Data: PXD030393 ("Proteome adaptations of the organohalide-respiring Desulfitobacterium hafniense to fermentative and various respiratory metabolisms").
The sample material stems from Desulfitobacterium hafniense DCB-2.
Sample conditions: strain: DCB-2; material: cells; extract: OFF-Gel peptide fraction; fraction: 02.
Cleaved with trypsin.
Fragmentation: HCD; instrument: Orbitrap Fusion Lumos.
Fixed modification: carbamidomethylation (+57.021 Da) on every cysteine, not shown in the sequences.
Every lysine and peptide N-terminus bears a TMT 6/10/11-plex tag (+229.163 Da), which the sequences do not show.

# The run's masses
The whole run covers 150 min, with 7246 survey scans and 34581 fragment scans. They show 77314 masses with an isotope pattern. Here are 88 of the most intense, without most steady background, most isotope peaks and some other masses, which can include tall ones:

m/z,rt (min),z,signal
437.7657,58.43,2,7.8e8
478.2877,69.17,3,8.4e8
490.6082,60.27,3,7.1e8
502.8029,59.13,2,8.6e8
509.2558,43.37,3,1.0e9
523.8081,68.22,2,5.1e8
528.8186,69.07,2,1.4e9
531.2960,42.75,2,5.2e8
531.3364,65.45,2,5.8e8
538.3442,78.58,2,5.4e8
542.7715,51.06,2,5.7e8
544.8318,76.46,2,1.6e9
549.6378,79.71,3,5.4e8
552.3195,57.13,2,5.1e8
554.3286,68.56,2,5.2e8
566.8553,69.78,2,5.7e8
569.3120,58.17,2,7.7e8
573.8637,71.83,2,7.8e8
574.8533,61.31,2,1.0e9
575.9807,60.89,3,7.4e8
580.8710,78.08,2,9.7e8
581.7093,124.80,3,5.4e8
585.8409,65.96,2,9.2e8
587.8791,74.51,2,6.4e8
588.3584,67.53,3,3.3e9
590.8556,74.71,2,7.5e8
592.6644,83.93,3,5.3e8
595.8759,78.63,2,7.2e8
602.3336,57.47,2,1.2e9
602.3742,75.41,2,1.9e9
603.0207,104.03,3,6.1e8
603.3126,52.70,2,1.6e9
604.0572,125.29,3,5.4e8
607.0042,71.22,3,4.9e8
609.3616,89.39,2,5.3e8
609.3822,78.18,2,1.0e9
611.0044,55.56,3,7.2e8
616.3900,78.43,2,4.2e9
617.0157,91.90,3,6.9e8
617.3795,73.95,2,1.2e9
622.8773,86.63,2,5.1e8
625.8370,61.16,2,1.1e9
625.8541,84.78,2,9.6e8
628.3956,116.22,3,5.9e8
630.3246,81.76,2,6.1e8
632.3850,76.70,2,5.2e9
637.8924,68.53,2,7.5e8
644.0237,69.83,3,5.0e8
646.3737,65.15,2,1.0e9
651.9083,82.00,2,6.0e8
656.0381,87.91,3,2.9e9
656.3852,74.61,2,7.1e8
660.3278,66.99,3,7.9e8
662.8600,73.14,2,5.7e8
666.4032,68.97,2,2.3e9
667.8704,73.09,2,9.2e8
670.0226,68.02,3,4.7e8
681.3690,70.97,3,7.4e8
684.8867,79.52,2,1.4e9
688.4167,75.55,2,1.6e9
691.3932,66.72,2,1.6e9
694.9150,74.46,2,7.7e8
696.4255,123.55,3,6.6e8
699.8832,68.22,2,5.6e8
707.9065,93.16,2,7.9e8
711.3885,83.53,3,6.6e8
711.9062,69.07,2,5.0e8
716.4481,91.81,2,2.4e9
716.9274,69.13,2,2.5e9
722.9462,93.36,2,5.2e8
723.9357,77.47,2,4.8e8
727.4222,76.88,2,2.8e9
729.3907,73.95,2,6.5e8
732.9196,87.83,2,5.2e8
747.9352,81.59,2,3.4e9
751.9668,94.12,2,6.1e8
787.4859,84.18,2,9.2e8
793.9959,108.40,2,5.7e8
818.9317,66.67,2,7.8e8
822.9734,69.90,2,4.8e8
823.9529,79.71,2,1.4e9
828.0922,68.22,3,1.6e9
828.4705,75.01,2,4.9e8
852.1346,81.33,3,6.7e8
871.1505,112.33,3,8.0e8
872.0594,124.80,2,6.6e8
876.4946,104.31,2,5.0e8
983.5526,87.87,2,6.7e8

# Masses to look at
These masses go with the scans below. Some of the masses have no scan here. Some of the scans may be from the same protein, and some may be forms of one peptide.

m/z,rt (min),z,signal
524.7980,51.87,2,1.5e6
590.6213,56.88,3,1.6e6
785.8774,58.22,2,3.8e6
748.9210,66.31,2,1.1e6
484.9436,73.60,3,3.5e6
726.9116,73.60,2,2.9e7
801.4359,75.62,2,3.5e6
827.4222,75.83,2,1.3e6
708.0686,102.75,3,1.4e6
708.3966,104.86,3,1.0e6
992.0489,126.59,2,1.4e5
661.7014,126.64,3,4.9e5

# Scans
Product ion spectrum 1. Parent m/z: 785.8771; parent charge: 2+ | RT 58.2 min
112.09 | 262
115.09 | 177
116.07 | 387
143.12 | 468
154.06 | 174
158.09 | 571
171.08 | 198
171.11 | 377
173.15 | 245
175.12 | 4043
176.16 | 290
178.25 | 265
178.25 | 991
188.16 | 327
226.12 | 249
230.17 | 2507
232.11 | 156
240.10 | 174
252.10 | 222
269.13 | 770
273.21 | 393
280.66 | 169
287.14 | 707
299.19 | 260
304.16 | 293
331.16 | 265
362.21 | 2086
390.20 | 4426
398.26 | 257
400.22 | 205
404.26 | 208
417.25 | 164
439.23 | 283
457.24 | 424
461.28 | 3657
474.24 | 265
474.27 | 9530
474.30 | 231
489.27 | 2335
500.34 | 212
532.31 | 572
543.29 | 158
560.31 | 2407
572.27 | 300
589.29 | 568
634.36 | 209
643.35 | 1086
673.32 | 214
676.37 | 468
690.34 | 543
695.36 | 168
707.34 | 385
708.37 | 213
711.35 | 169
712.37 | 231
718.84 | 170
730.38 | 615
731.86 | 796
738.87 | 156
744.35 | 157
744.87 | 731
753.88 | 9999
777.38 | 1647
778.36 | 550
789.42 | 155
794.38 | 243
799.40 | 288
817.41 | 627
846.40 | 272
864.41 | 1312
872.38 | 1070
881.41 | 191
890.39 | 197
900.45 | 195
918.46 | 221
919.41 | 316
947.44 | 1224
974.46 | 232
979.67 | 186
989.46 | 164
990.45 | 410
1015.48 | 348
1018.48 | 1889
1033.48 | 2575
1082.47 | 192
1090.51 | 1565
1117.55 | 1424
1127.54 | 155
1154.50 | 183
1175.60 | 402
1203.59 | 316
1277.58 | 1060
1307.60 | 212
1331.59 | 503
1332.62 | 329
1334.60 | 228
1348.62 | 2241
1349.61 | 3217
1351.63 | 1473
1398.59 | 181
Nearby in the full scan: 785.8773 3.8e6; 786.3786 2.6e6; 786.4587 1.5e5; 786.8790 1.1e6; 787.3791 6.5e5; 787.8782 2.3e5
Interpreted peaks: y1+ at 175.12; y2+ at 304.16; y3+ at 417.25; y4+ at 474.27; y5+ at 589.29; y6+ at 690.34; y7+ at 777.38; y8+ at 864.41; b1+ at 390.20; b2+ at 489.27; b3+ at 560.31; b4+ at 707.34; b5+ at 794.38; b6+ at 881.41; b9+ at 1154.50; y1-NH3+ at 158.09; y2-NH3+ at 287.14; y3-NH3+ at 400.22; y4-NH3+ at 457.24; y5-NH3+ at 572.27; y6-NH3+ at 673.32; y8-H2O+ at 846.40; y9-CH4SO+ at 947.44; y10-CH4SO+ at 1018.48; y11-CH4SO+ at 1117.55; b4-CH4SO+ at 643.35; b5-CH4SO+ at 730.38; b6-CH4SO+ at 817.41; b7-CH4SO+ at 918.46; b8-CH4SO+ at 1033.48; b9-CH4SO+ at 1090.51; b10-CH4SO+ at 1203.59; a1+ at 362.21; a2+ at 461.28; a3+ at 532.31; p-CH4SO++ at 753.88; internal-VA-CO at 143.12; internal-VA at 171.11; R-NH3 immonium at 112.09; intact tag at 230.17
Top candidate: CVAM[Oxidation]SSTDGLQ[Deamidated]R, near certain

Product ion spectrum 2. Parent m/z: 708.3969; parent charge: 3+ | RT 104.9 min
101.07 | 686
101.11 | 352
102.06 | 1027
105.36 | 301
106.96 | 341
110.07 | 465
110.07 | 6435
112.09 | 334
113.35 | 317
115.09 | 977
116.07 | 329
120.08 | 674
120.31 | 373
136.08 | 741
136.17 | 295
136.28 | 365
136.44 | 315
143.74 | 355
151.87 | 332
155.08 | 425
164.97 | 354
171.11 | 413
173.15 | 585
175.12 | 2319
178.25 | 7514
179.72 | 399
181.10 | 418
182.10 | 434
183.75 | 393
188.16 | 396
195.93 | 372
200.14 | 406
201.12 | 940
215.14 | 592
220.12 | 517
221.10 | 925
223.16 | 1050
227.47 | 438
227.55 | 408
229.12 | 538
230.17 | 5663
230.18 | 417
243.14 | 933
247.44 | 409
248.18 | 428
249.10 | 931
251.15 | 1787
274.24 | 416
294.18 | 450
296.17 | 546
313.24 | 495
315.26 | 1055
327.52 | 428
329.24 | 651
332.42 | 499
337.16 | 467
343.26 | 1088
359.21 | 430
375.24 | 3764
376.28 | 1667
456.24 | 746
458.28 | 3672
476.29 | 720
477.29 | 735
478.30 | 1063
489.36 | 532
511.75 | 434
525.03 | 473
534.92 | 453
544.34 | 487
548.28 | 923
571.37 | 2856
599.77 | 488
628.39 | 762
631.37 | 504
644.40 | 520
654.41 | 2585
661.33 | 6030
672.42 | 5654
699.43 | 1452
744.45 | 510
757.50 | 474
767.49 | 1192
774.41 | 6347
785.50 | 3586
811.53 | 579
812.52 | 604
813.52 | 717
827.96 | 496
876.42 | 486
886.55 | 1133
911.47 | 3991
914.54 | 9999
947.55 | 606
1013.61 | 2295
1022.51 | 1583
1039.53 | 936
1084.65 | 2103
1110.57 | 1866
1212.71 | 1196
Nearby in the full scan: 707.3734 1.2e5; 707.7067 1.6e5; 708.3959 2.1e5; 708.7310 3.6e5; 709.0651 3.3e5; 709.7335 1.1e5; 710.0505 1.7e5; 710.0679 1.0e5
Interpreted peaks: y1+ at 175.12; y3+ at 375.24; y6+ at 661.33; y7+ at 774.41; y8+ at 911.47; y8++ at 456.24; y9+ at 1039.53; y10+ at 1110.57; b1+ at 343.26; b2+ at 458.28; b3+ at 571.37; b4+ at 672.42; b5+ at 785.50; b6+ at 914.54; b7+ at 1013.61; b8+ at 1084.65; b9+ at 1212.71; y9-NH3+ at 1022.51; y9-NH3++ at 511.75; b4-H2O+ at 654.41; b5-H2O+ at 767.49; a1+ at 315.26; a5+ at 757.50; a6+ at 886.55; internal-VA at 171.11; internal-TV at 201.12; internal-LT at 215.14; internal-HL-CO at 223.16; internal-DL at 229.12; internal-LE at 243.14; internal-HL at 251.15; internal-AQH at 337.16; Q immonium at 101.07; E immonium at 102.06; H immonium at 110.07; R-NH3 immonium at 112.09; intact tag at 230.17
Top candidate: IDLTLEVAQHLGNN[Deamidated]TVR, very likely

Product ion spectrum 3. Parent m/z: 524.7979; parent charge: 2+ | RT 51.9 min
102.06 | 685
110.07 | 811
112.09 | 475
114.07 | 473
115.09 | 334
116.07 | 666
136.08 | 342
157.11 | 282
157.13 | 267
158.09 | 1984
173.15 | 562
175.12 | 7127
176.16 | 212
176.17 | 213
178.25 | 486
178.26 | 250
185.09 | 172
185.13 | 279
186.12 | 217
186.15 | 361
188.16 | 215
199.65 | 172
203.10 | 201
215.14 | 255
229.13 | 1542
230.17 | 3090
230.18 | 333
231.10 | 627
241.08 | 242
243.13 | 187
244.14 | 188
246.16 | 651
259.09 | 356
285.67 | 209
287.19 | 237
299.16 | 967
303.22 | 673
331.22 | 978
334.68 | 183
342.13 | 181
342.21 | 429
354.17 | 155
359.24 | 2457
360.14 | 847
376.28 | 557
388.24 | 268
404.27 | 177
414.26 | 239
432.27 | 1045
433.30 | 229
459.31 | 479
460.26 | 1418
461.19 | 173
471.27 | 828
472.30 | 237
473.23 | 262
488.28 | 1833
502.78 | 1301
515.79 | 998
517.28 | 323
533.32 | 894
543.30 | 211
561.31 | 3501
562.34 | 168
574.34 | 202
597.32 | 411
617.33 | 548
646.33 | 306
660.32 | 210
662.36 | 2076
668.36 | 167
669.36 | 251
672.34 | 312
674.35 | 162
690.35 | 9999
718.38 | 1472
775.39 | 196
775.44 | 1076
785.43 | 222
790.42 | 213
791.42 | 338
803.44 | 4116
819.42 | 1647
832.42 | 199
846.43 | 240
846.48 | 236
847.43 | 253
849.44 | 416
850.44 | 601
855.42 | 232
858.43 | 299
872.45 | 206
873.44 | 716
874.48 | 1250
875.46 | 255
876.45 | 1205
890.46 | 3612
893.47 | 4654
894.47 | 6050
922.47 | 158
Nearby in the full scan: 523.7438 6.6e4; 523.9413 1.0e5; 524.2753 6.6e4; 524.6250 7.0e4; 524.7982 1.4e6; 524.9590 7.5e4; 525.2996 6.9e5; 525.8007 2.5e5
Interpreted peaks: y1+ at 175.12; y2+ at 246.16; y3+ at 359.24; y4+ at 488.28; y5+ at 617.33; y6+ at 718.38; b1+ at 331.22; b2+ at 432.27; b3+ at 561.31; b4+ at 690.35; b5+ at 803.44; b6+ at 874.48; y1-H2O+ at 157.11; y1-NH3+ at 158.09; y2-NH3+ at 229.13; y3-NH3+ at 342.21; b2-H2O+ at 414.26; b3-H2O+ at 543.30; b4-H2O+ at 672.34; b5-H2O+ at 785.43; a1+ at 303.22; a2+ at 404.27; a3+ at 533.32; a4+ at 662.36; a5+ at 775.44; a6+ at 846.48; p-H2O++ at 515.79; internal-LA-CO at 157.13; internal-LA at 185.13; internal-TE-CO at 203.10; internal-EL-CO at 215.14; internal-TE at 231.10; internal-EE-H2O at 241.08; internal-EL at 243.13; internal-EE at 259.09; internal-TEE-H2O at 342.13; internal-TEE at 360.14; internal-TEEL at 473.23; E immonium at 102.06; R-NH3 immonium at 112.09; intact tag at 230.17
Top candidate: TTEELAR, near certain

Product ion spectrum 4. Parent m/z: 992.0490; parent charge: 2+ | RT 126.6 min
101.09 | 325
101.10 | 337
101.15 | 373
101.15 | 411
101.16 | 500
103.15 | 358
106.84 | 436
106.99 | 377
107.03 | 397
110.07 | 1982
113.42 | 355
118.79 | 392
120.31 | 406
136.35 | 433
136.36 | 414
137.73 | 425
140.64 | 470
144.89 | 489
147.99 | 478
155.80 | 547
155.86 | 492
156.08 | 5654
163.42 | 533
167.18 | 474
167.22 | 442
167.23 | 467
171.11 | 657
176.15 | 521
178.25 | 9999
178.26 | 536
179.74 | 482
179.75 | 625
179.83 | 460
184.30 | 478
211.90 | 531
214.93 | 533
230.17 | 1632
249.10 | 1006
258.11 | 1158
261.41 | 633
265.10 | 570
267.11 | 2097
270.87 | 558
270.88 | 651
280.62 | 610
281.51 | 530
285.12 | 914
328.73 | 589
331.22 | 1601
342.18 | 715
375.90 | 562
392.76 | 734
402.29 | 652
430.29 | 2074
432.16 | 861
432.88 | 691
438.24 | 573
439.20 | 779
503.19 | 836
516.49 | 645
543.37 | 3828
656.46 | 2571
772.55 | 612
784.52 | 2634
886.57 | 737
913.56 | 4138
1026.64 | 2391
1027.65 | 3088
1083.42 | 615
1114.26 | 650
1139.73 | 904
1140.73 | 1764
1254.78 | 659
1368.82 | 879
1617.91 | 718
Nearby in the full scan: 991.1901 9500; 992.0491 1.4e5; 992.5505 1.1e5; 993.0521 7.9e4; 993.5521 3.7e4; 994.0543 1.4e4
Interpreted peaks: y1+ at 156.08; y2+ at 285.12; y3+ at 432.16; y4+ at 503.19; b1+ at 331.22; b2+ at 430.29; b3+ at 543.37; b4+ at 656.46; b5+ at 784.52; b6+ at 913.56; b7+ at 1026.64; b8+ at 1139.73; y2-H2O+ at 267.11; y4-CH4SO+ at 439.20; a2+ at 402.29; internal-QE at 258.11; internal-INN at 342.18; H immonium at 110.07; intact tag at 230.17; b7+ 13C at 1027.65
Top candidate: TVLIQELINNIAM[Oxidation]EH, near certain

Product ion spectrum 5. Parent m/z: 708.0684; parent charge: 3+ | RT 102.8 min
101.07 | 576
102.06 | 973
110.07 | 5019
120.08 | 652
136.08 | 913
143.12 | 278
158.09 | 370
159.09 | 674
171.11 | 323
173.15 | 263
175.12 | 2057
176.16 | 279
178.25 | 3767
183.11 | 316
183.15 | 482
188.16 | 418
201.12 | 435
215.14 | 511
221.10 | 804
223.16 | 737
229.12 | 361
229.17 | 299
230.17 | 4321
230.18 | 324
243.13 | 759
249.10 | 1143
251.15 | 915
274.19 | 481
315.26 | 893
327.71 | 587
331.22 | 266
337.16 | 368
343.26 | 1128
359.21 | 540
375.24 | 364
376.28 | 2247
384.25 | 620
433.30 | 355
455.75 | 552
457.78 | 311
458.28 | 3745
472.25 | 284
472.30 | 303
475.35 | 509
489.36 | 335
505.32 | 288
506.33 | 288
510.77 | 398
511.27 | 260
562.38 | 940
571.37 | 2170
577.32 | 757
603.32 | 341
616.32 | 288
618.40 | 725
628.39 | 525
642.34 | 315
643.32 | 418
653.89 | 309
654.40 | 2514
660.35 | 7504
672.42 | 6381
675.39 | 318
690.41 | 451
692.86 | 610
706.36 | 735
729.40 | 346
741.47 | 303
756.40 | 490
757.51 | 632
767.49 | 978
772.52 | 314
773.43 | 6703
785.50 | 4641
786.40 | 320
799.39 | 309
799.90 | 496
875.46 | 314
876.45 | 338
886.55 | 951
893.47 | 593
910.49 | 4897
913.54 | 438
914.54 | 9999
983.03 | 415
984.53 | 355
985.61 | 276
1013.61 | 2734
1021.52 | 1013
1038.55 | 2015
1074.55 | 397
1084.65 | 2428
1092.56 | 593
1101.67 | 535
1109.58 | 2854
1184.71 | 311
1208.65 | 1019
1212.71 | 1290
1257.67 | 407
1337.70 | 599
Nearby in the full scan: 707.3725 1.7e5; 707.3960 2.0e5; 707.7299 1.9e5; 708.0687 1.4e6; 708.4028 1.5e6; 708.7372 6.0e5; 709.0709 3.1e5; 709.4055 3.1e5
Relative to scan 2, this peptide measures about 0.99 Da lighter. The peaks in common include that scan's b4+, b5+, b6+, b7+, b8+, b9+, y1+ and y3+. Moved by the same mass, divided by the ion's charge: scan 2's y6+ to 660.35, y7+ to 773.43, y8+ to 910.49, y8++ to 455.75, y9+ to 1038.55.
Interpreted peaks: y1+ at 175.12; y2+ at 274.19; y3+ at 375.24; y5+ at 603.32; y6+ at 660.35; y7+ at 773.43; y8+ at 910.49; y8++ at 455.75; y9+ at 1038.55; y10+ at 1109.58; y11+ at 1208.65; y12+ at 1337.70; b1+ at 343.26; b2+ at 458.28; b3+ at 571.37; b4+ at 672.42; b5+ at 785.50; b6+ at 914.54; b7+ at 1013.61; b8+ at 1084.65; b9+ at 1212.71; b10++ at 675.39; y1-NH3+ at 158.09; y4-NH3+ at 472.25; y6-H2O+ at 642.34; y6-NH3+ at 643.32; y7-NH3+ at 756.40; y8-NH3+ at 893.47; y9-NH3+ at 1021.52; y9-H2O++ at 510.77; y9-NH3++ at 511.27; y10-NH3+ at 1092.56; b4-H2O+ at 654.40; b5-H2O+ at 767.49; a1+ at 315.26; a5+ at 757.51; a6+ at 886.55; a7+ at 985.61; a9+ at 1184.71; internal-VA-CO at 143.12; internal-VA at 171.11; internal-TV-H2O at 183.11; internal-TV at 201.12; internal-LT at 215.14; internal-HL-CO at 223.16; internal-DL at 229.12; internal-LE at 243.13; internal-HL at 251.15; internal-AQH at 337.16; Q immonium at 101.07; E immonium at 102.06; H immonium at 110.07; intact tag at 230.17
Top candidate: IDLTLEVAQHLGNNTVR, near certain

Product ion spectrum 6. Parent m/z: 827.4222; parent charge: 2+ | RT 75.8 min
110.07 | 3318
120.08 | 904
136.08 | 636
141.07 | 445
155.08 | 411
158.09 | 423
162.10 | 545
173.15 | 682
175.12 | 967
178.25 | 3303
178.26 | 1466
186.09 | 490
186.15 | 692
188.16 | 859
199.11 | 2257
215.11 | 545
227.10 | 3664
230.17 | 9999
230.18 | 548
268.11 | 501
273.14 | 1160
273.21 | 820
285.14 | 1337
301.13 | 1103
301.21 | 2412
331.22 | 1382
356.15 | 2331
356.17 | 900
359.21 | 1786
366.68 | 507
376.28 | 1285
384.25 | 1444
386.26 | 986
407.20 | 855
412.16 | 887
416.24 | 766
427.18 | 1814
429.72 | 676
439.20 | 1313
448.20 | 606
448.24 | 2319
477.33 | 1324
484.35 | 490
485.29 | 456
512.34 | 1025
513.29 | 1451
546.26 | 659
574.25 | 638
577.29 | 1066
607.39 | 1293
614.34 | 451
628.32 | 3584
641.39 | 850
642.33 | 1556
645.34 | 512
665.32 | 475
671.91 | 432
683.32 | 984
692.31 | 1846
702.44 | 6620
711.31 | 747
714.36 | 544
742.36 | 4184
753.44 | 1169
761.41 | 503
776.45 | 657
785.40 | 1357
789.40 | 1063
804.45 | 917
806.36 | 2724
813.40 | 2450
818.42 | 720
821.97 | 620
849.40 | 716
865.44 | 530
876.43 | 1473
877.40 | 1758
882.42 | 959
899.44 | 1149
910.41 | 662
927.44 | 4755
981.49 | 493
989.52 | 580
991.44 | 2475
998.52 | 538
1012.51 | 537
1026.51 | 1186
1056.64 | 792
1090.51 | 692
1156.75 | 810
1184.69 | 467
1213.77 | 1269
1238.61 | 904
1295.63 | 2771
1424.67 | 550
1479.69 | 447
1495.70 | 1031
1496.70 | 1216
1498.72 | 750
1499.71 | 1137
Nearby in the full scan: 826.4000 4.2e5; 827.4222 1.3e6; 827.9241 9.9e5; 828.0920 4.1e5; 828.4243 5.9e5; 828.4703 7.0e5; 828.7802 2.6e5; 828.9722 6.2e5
Interpreted peaks: y1+ at 175.12; y7+ at 665.32; y9+ at 865.44; y10+ at 1012.51; y12+ at 1238.61; y13+ at 1295.63; b1+ at 359.21; b2+ at 416.24; b3+ at 513.29; b4+ at 642.33; b5+ at 789.40; b6+ at 876.43; b7+ at 989.52; y1-NH3+ at 158.09; y2-NH3+ at 215.11; a1+ at 331.22; a3+ at 485.29; a4+ at 614.34; a5+ at 761.41; p-H2O++ at 818.42; F immonium at 120.08; intact tag at 230.17
Top candidate: EGPEFSLSASSTGR, very likely

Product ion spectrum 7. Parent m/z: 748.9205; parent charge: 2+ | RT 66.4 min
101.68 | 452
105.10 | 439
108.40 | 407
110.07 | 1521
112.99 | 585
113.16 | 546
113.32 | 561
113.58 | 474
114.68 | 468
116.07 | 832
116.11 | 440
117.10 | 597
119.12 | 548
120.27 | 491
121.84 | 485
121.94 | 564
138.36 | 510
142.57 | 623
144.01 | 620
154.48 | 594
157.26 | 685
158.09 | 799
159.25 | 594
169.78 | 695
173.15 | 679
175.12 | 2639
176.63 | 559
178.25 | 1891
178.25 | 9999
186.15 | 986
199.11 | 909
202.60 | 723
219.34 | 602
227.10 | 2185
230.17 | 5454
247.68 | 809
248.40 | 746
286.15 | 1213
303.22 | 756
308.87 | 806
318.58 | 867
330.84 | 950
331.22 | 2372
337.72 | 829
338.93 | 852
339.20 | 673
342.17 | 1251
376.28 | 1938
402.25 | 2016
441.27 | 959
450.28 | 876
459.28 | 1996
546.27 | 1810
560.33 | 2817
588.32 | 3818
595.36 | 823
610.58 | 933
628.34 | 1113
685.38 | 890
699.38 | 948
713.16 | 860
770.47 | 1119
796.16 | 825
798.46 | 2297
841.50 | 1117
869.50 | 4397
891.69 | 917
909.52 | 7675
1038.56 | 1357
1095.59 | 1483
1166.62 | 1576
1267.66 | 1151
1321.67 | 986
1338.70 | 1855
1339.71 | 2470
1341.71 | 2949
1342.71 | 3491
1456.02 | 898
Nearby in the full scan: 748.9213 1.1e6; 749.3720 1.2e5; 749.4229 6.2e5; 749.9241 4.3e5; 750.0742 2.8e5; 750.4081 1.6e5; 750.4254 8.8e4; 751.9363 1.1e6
Interpreted peaks: y1+ at 175.12; y3+ at 402.25; y5+ at 628.34; y6+ at 699.38; y8+ at 909.52; y9+ at 1038.56; y10+ at 1166.62; b1+ at 331.22; b2+ at 459.28; b3+ at 588.32; b4+ at 685.38; b5+ at 798.46; b6+ at 869.50; b8+ at 1095.59; y1-NH3+ at 158.09; y2-NH3+ at 286.15; b2-H2O+ at 441.27; a1+ at 303.22; a3+ at 560.33; a5+ at 770.47; a6+ at 841.50; intact tag at 230.17
Top candidate: TQEPLAPEVQR, near certain

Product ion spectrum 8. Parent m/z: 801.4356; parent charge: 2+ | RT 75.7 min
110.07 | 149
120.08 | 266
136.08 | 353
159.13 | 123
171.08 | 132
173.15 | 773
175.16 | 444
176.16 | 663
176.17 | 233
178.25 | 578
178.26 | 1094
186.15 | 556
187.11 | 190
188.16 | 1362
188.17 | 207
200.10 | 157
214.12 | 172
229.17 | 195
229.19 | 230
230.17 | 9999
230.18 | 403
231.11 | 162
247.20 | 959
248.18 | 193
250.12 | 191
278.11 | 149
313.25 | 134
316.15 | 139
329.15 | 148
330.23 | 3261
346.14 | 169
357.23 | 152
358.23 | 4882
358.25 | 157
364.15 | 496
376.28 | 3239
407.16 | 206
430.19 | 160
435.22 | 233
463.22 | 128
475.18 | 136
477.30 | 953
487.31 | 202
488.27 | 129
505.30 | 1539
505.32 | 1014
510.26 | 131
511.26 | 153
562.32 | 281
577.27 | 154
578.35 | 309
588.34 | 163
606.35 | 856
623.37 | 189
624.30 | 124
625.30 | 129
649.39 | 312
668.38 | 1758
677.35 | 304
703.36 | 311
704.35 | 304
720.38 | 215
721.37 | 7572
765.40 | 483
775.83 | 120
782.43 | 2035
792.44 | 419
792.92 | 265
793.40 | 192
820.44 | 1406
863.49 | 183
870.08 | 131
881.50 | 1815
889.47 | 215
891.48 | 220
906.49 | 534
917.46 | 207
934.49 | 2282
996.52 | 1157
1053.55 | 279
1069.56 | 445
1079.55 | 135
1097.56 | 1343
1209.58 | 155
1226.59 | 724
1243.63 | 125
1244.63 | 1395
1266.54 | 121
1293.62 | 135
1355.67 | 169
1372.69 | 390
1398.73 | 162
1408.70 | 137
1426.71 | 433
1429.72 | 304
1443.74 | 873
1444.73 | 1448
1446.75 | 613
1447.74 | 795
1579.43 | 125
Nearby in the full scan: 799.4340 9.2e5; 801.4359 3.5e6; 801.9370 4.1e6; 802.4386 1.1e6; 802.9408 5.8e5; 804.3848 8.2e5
Interpreted peaks: y1+ at 376.28; y2+ at 505.32; y3+ at 668.38; y4+ at 782.43; y5+ at 881.50; y6+ at 996.52; y8+ at 1244.63; b1+ at 358.23; b2+ at 505.30; b3+ at 606.35; b4+ at 721.37; b5+ at 820.44; b6+ at 934.49; b8+ at 1226.59; y2-H2O+ at 487.31; y4-NH3+ at 765.40; y5-H2O+ at 863.49; b2-NH3+ at 488.27; b3-H2O+ at 588.34; b4-H2O+ at 703.36; b4-NH3+ at 704.35; b6-NH3+ at 917.46; b7-H2O+ at 1079.55; b8-NH3+ at 1209.58; a1+ at 330.23; a2+ at 477.30; a3+ at 578.35; a5+ at 792.44; a6+ at 906.49; p-NH3++ at 792.92; internal-VN at 214.12; internal-NY-CO at 250.12; internal-NY at 278.11; internal-TDV at 316.15; internal-DVN at 329.15; internal-FTD-H2O at 346.14; internal-FTD at 364.15; internal-NYE at 407.16; internal-TDVN at 430.19; internal-FTDV at 463.22; F immonium at 120.08; Y immonium at 136.08; intact tag at 230.17
Top candidate: QFTDVNYEK, near certain

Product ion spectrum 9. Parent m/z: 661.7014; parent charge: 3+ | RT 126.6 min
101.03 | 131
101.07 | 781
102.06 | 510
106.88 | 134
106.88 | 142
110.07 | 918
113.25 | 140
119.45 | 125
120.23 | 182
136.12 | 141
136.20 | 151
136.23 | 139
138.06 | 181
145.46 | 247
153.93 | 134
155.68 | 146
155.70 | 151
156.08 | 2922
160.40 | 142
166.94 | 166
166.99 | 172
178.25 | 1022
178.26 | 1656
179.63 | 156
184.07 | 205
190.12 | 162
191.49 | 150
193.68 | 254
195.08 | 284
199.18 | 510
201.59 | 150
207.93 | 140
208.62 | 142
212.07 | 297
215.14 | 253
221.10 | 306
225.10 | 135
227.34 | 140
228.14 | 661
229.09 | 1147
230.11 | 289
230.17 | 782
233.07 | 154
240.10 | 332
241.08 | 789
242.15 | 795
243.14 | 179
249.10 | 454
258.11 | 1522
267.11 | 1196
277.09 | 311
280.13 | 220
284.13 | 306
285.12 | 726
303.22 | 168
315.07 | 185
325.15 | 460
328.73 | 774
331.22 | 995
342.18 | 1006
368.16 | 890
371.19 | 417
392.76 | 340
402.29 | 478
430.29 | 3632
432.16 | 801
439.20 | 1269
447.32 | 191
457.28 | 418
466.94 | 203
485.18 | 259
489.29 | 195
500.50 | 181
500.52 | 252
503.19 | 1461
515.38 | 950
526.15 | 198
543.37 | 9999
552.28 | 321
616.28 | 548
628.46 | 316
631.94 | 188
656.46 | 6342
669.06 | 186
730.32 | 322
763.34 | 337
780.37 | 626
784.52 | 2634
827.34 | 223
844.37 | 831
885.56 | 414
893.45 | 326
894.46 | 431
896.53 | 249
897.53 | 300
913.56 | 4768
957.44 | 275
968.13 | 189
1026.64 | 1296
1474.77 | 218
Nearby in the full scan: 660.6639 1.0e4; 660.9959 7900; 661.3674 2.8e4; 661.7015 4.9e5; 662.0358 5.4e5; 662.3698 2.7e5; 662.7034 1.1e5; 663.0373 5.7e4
The same neutral mass as scan 4, in a different charge state and at about the same time. Recurring here: that scan's b4+, b5+, b6+, b7+, y1+, y2+, y3+ and y4+.
Interpreted peaks: y1+ at 156.08; y2+ at 285.12; y3+ at 432.16; y4+ at 503.19; y5+ at 616.28; y6+ at 730.32; y7+ at 844.37; y8+ at 957.44; b1+ at 331.22; b2+ at 430.29; b3+ at 543.37; b4+ at 656.46; b5+ at 784.52; b6+ at 913.56; b7+ at 1026.64; y2-H2O+ at 267.11; y3-CH4SO+ at 368.16; y4-CH4SO+ at 439.20; y4-H2O+ at 485.18; y5-CH4SO+ at 552.28; y7-CH4SO+ at 780.37; y7-NH3+ at 827.34; y8-CH4SO+ at 893.45; b6-NH3+ at 896.53; a1+ at 303.22; a2+ at 402.29; a3+ at 515.38; a4+ at 628.46; a6+ at 885.56; internal-EL-CO at 215.14; internal-IN at 228.14; internal-NN at 229.09; internal-QE-CO at 230.11; internal-QE-H2O at 240.10; internal-IQ at 242.15; internal-EL at 243.14; internal-QE at 258.11; internal-M[Oxidation]E at 277.09; internal-INN at 342.18; internal-IQE at 371.19; Q immonium at 101.07; E immonium at 102.06; H immonium at 110.07; intact tag at 230.17
Top candidate: TVLIQELINNIAM[Oxidation]EH, near certain

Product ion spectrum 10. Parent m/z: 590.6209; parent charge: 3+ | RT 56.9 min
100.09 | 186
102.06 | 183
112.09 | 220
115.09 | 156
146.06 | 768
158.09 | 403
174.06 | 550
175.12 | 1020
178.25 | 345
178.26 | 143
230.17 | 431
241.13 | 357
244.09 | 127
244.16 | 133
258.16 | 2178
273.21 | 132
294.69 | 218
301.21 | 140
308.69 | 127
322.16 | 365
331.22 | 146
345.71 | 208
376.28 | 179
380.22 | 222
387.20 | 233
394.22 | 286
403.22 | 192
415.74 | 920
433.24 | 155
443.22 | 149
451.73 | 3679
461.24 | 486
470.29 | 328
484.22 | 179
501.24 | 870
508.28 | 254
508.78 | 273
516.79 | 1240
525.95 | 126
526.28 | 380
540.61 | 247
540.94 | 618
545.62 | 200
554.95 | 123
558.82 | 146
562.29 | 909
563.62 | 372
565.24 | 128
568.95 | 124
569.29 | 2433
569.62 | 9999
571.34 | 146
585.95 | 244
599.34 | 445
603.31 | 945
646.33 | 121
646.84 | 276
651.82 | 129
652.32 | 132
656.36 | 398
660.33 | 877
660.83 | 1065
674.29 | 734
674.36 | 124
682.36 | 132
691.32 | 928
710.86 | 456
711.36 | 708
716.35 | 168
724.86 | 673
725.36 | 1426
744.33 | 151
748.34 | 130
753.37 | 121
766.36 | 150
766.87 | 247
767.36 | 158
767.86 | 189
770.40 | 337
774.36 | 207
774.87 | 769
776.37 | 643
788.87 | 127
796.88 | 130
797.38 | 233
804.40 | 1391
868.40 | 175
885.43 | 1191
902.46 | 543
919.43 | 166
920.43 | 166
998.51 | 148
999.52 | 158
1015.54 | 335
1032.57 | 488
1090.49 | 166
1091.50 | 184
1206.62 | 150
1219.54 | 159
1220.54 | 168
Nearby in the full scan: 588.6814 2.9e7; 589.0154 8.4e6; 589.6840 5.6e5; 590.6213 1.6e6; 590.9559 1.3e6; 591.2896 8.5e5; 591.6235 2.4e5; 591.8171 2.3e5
Interpreted peaks: y1+ at 175.12; y2+ at 322.16; y4+ at 565.24; y6+ at 868.40; b1+ at 331.22; b2++ at 244.16; b3++ at 308.69; b5++ at 394.22; b6+ at 902.46; b6++ at 451.73; b7+ at 1015.54; b7++ at 508.28; b8++ at 603.31; b9++ at 660.33; b10++ at 724.86; y1-NH3+ at 158.09; y2-CH4SO+ at 258.16; y3-CH4SO+ at 387.20; y4-CH4SO+ at 501.24; y5-CH4SO+ at 691.32; y6-CH4SO+ at 804.40; y7-CH4SO+ at 919.43; y9-CH4SO+ at 1090.49; y10-CH4SO+ at 1219.54; b2-NH3+ at 470.29; b3-NH3+ at 599.34; b4-NH3+ at 656.36; b5-NH3+ at 770.40; b6-NH3+ at 885.43; b6-NH3++ at 443.22; b7-NH3+ at 998.51; b9-NH3++ at 651.82; b10-NH3++ at 716.35; p-CH4SO+++ at 569.29; E immonium at 102.06; R-NH3 immonium at 112.09; intact tag at 230.17; b7++ 13C at 508.78; b9-NH3++ 13C at 652.32; b9++ 13C at 660.83; y7-CH4SO+ 13C at 920.43; b7-NH3+ 13C at 999.52; y9-CH4SO+ 13C at 1091.50; y10-CH4SO+ 13C at 1220.54
Top candidate: TREGNDLW[Trp->Kynurenin]NEM[Oxidation]R, very likely

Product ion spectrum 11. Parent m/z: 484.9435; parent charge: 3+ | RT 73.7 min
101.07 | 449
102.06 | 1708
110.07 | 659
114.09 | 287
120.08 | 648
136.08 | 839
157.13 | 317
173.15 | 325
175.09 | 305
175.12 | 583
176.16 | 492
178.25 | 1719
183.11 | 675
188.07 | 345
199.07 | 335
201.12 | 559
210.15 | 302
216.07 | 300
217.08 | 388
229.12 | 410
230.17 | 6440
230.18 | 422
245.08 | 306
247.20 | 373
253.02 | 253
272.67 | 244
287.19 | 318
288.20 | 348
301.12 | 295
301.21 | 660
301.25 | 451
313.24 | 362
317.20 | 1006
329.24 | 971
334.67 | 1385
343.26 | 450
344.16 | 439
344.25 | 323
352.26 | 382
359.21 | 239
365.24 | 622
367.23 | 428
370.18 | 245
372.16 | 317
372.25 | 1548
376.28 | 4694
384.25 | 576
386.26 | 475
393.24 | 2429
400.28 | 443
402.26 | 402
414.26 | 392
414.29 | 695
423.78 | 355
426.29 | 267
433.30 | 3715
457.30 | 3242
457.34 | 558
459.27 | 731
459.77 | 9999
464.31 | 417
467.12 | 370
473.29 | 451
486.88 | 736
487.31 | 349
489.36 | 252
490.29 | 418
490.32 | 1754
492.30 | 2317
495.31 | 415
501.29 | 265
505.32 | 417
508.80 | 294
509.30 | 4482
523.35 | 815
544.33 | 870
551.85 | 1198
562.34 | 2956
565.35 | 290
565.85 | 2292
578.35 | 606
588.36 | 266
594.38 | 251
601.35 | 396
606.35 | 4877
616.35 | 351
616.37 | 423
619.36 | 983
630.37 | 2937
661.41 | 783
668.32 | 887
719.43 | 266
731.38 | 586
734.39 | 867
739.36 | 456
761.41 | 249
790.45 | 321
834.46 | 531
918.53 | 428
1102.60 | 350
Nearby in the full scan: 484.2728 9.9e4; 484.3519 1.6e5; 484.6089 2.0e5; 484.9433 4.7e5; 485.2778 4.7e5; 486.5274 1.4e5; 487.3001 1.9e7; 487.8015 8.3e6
Interpreted peaks: y1+ at 376.28; y2+ at 523.35; y3+ at 594.38; b1+ at 287.19; b2+ at 400.28; b3+ at 487.31; b4+ at 616.35; b5+ at 731.38; a4+ at 588.36; Q immonium at 101.07; E immonium at 102.06; F immonium at 120.08; intact tag at 230.17
Top candidate: GISEDQAFK, very likely

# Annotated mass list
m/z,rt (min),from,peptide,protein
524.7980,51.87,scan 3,TTEELAR,FAD-dependent pyridine nucleotide-disulphide oxidoreductase (B8FX60)
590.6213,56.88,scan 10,TREGNDLW[Trp->Kynurenin]NEM[Oxidation]R,atpD
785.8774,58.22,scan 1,CVAM[Oxidation]SSTDGLQ[Deamidated]R,atpD
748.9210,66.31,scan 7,TQEPLAPEVQR,FAD-dependent pyridine nucleotide-disulphide oxidoreductase (B8FX60)
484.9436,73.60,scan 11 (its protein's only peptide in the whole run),GISEDQAFK,Uncharacterized protein (B8FZV6) (rests on one peptide)
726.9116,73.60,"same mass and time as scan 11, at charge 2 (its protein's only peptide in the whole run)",GISEDQAFK,Uncharacterized protein (B8FZV6) (rests on one peptide)
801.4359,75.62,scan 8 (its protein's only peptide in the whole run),QFTDVNYEK,Uncharacterized protein (B8FXS5) (rests on one peptide)
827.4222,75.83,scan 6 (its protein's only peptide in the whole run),EGPEFSLSASSTGR,Prokaryotic membrane lipoprotein lipid attachment site profile (B8FRZ3) (rests on one peptide)
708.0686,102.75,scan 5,IDLTLEVAQHLGNNTVR,atpD
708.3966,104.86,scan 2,IDLTLEVAQHLGNN[Deamidated]TVR,atpD
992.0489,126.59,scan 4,TVLIQELINNIAM[Oxidation]EH,atpD
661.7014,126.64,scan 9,TVLIQELINNIAM[Oxidation]EH,atpD

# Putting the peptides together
- Scans 1, 2, 4, 5, 9 and 10: 4 peptides of ATP synthase subunit beta (atpD, B8FZ34). These scans cover residues 39-67, 159-173 and 186-197 of its 465 residues.
- Scans 3 and 7: 2 peptides of FAD-dependent pyridine nucleotide-disulphide oxidoreductase (Dhaf_0883, B8FX60). These scans cover residues 61-67 and 399-409 of its 422 residues.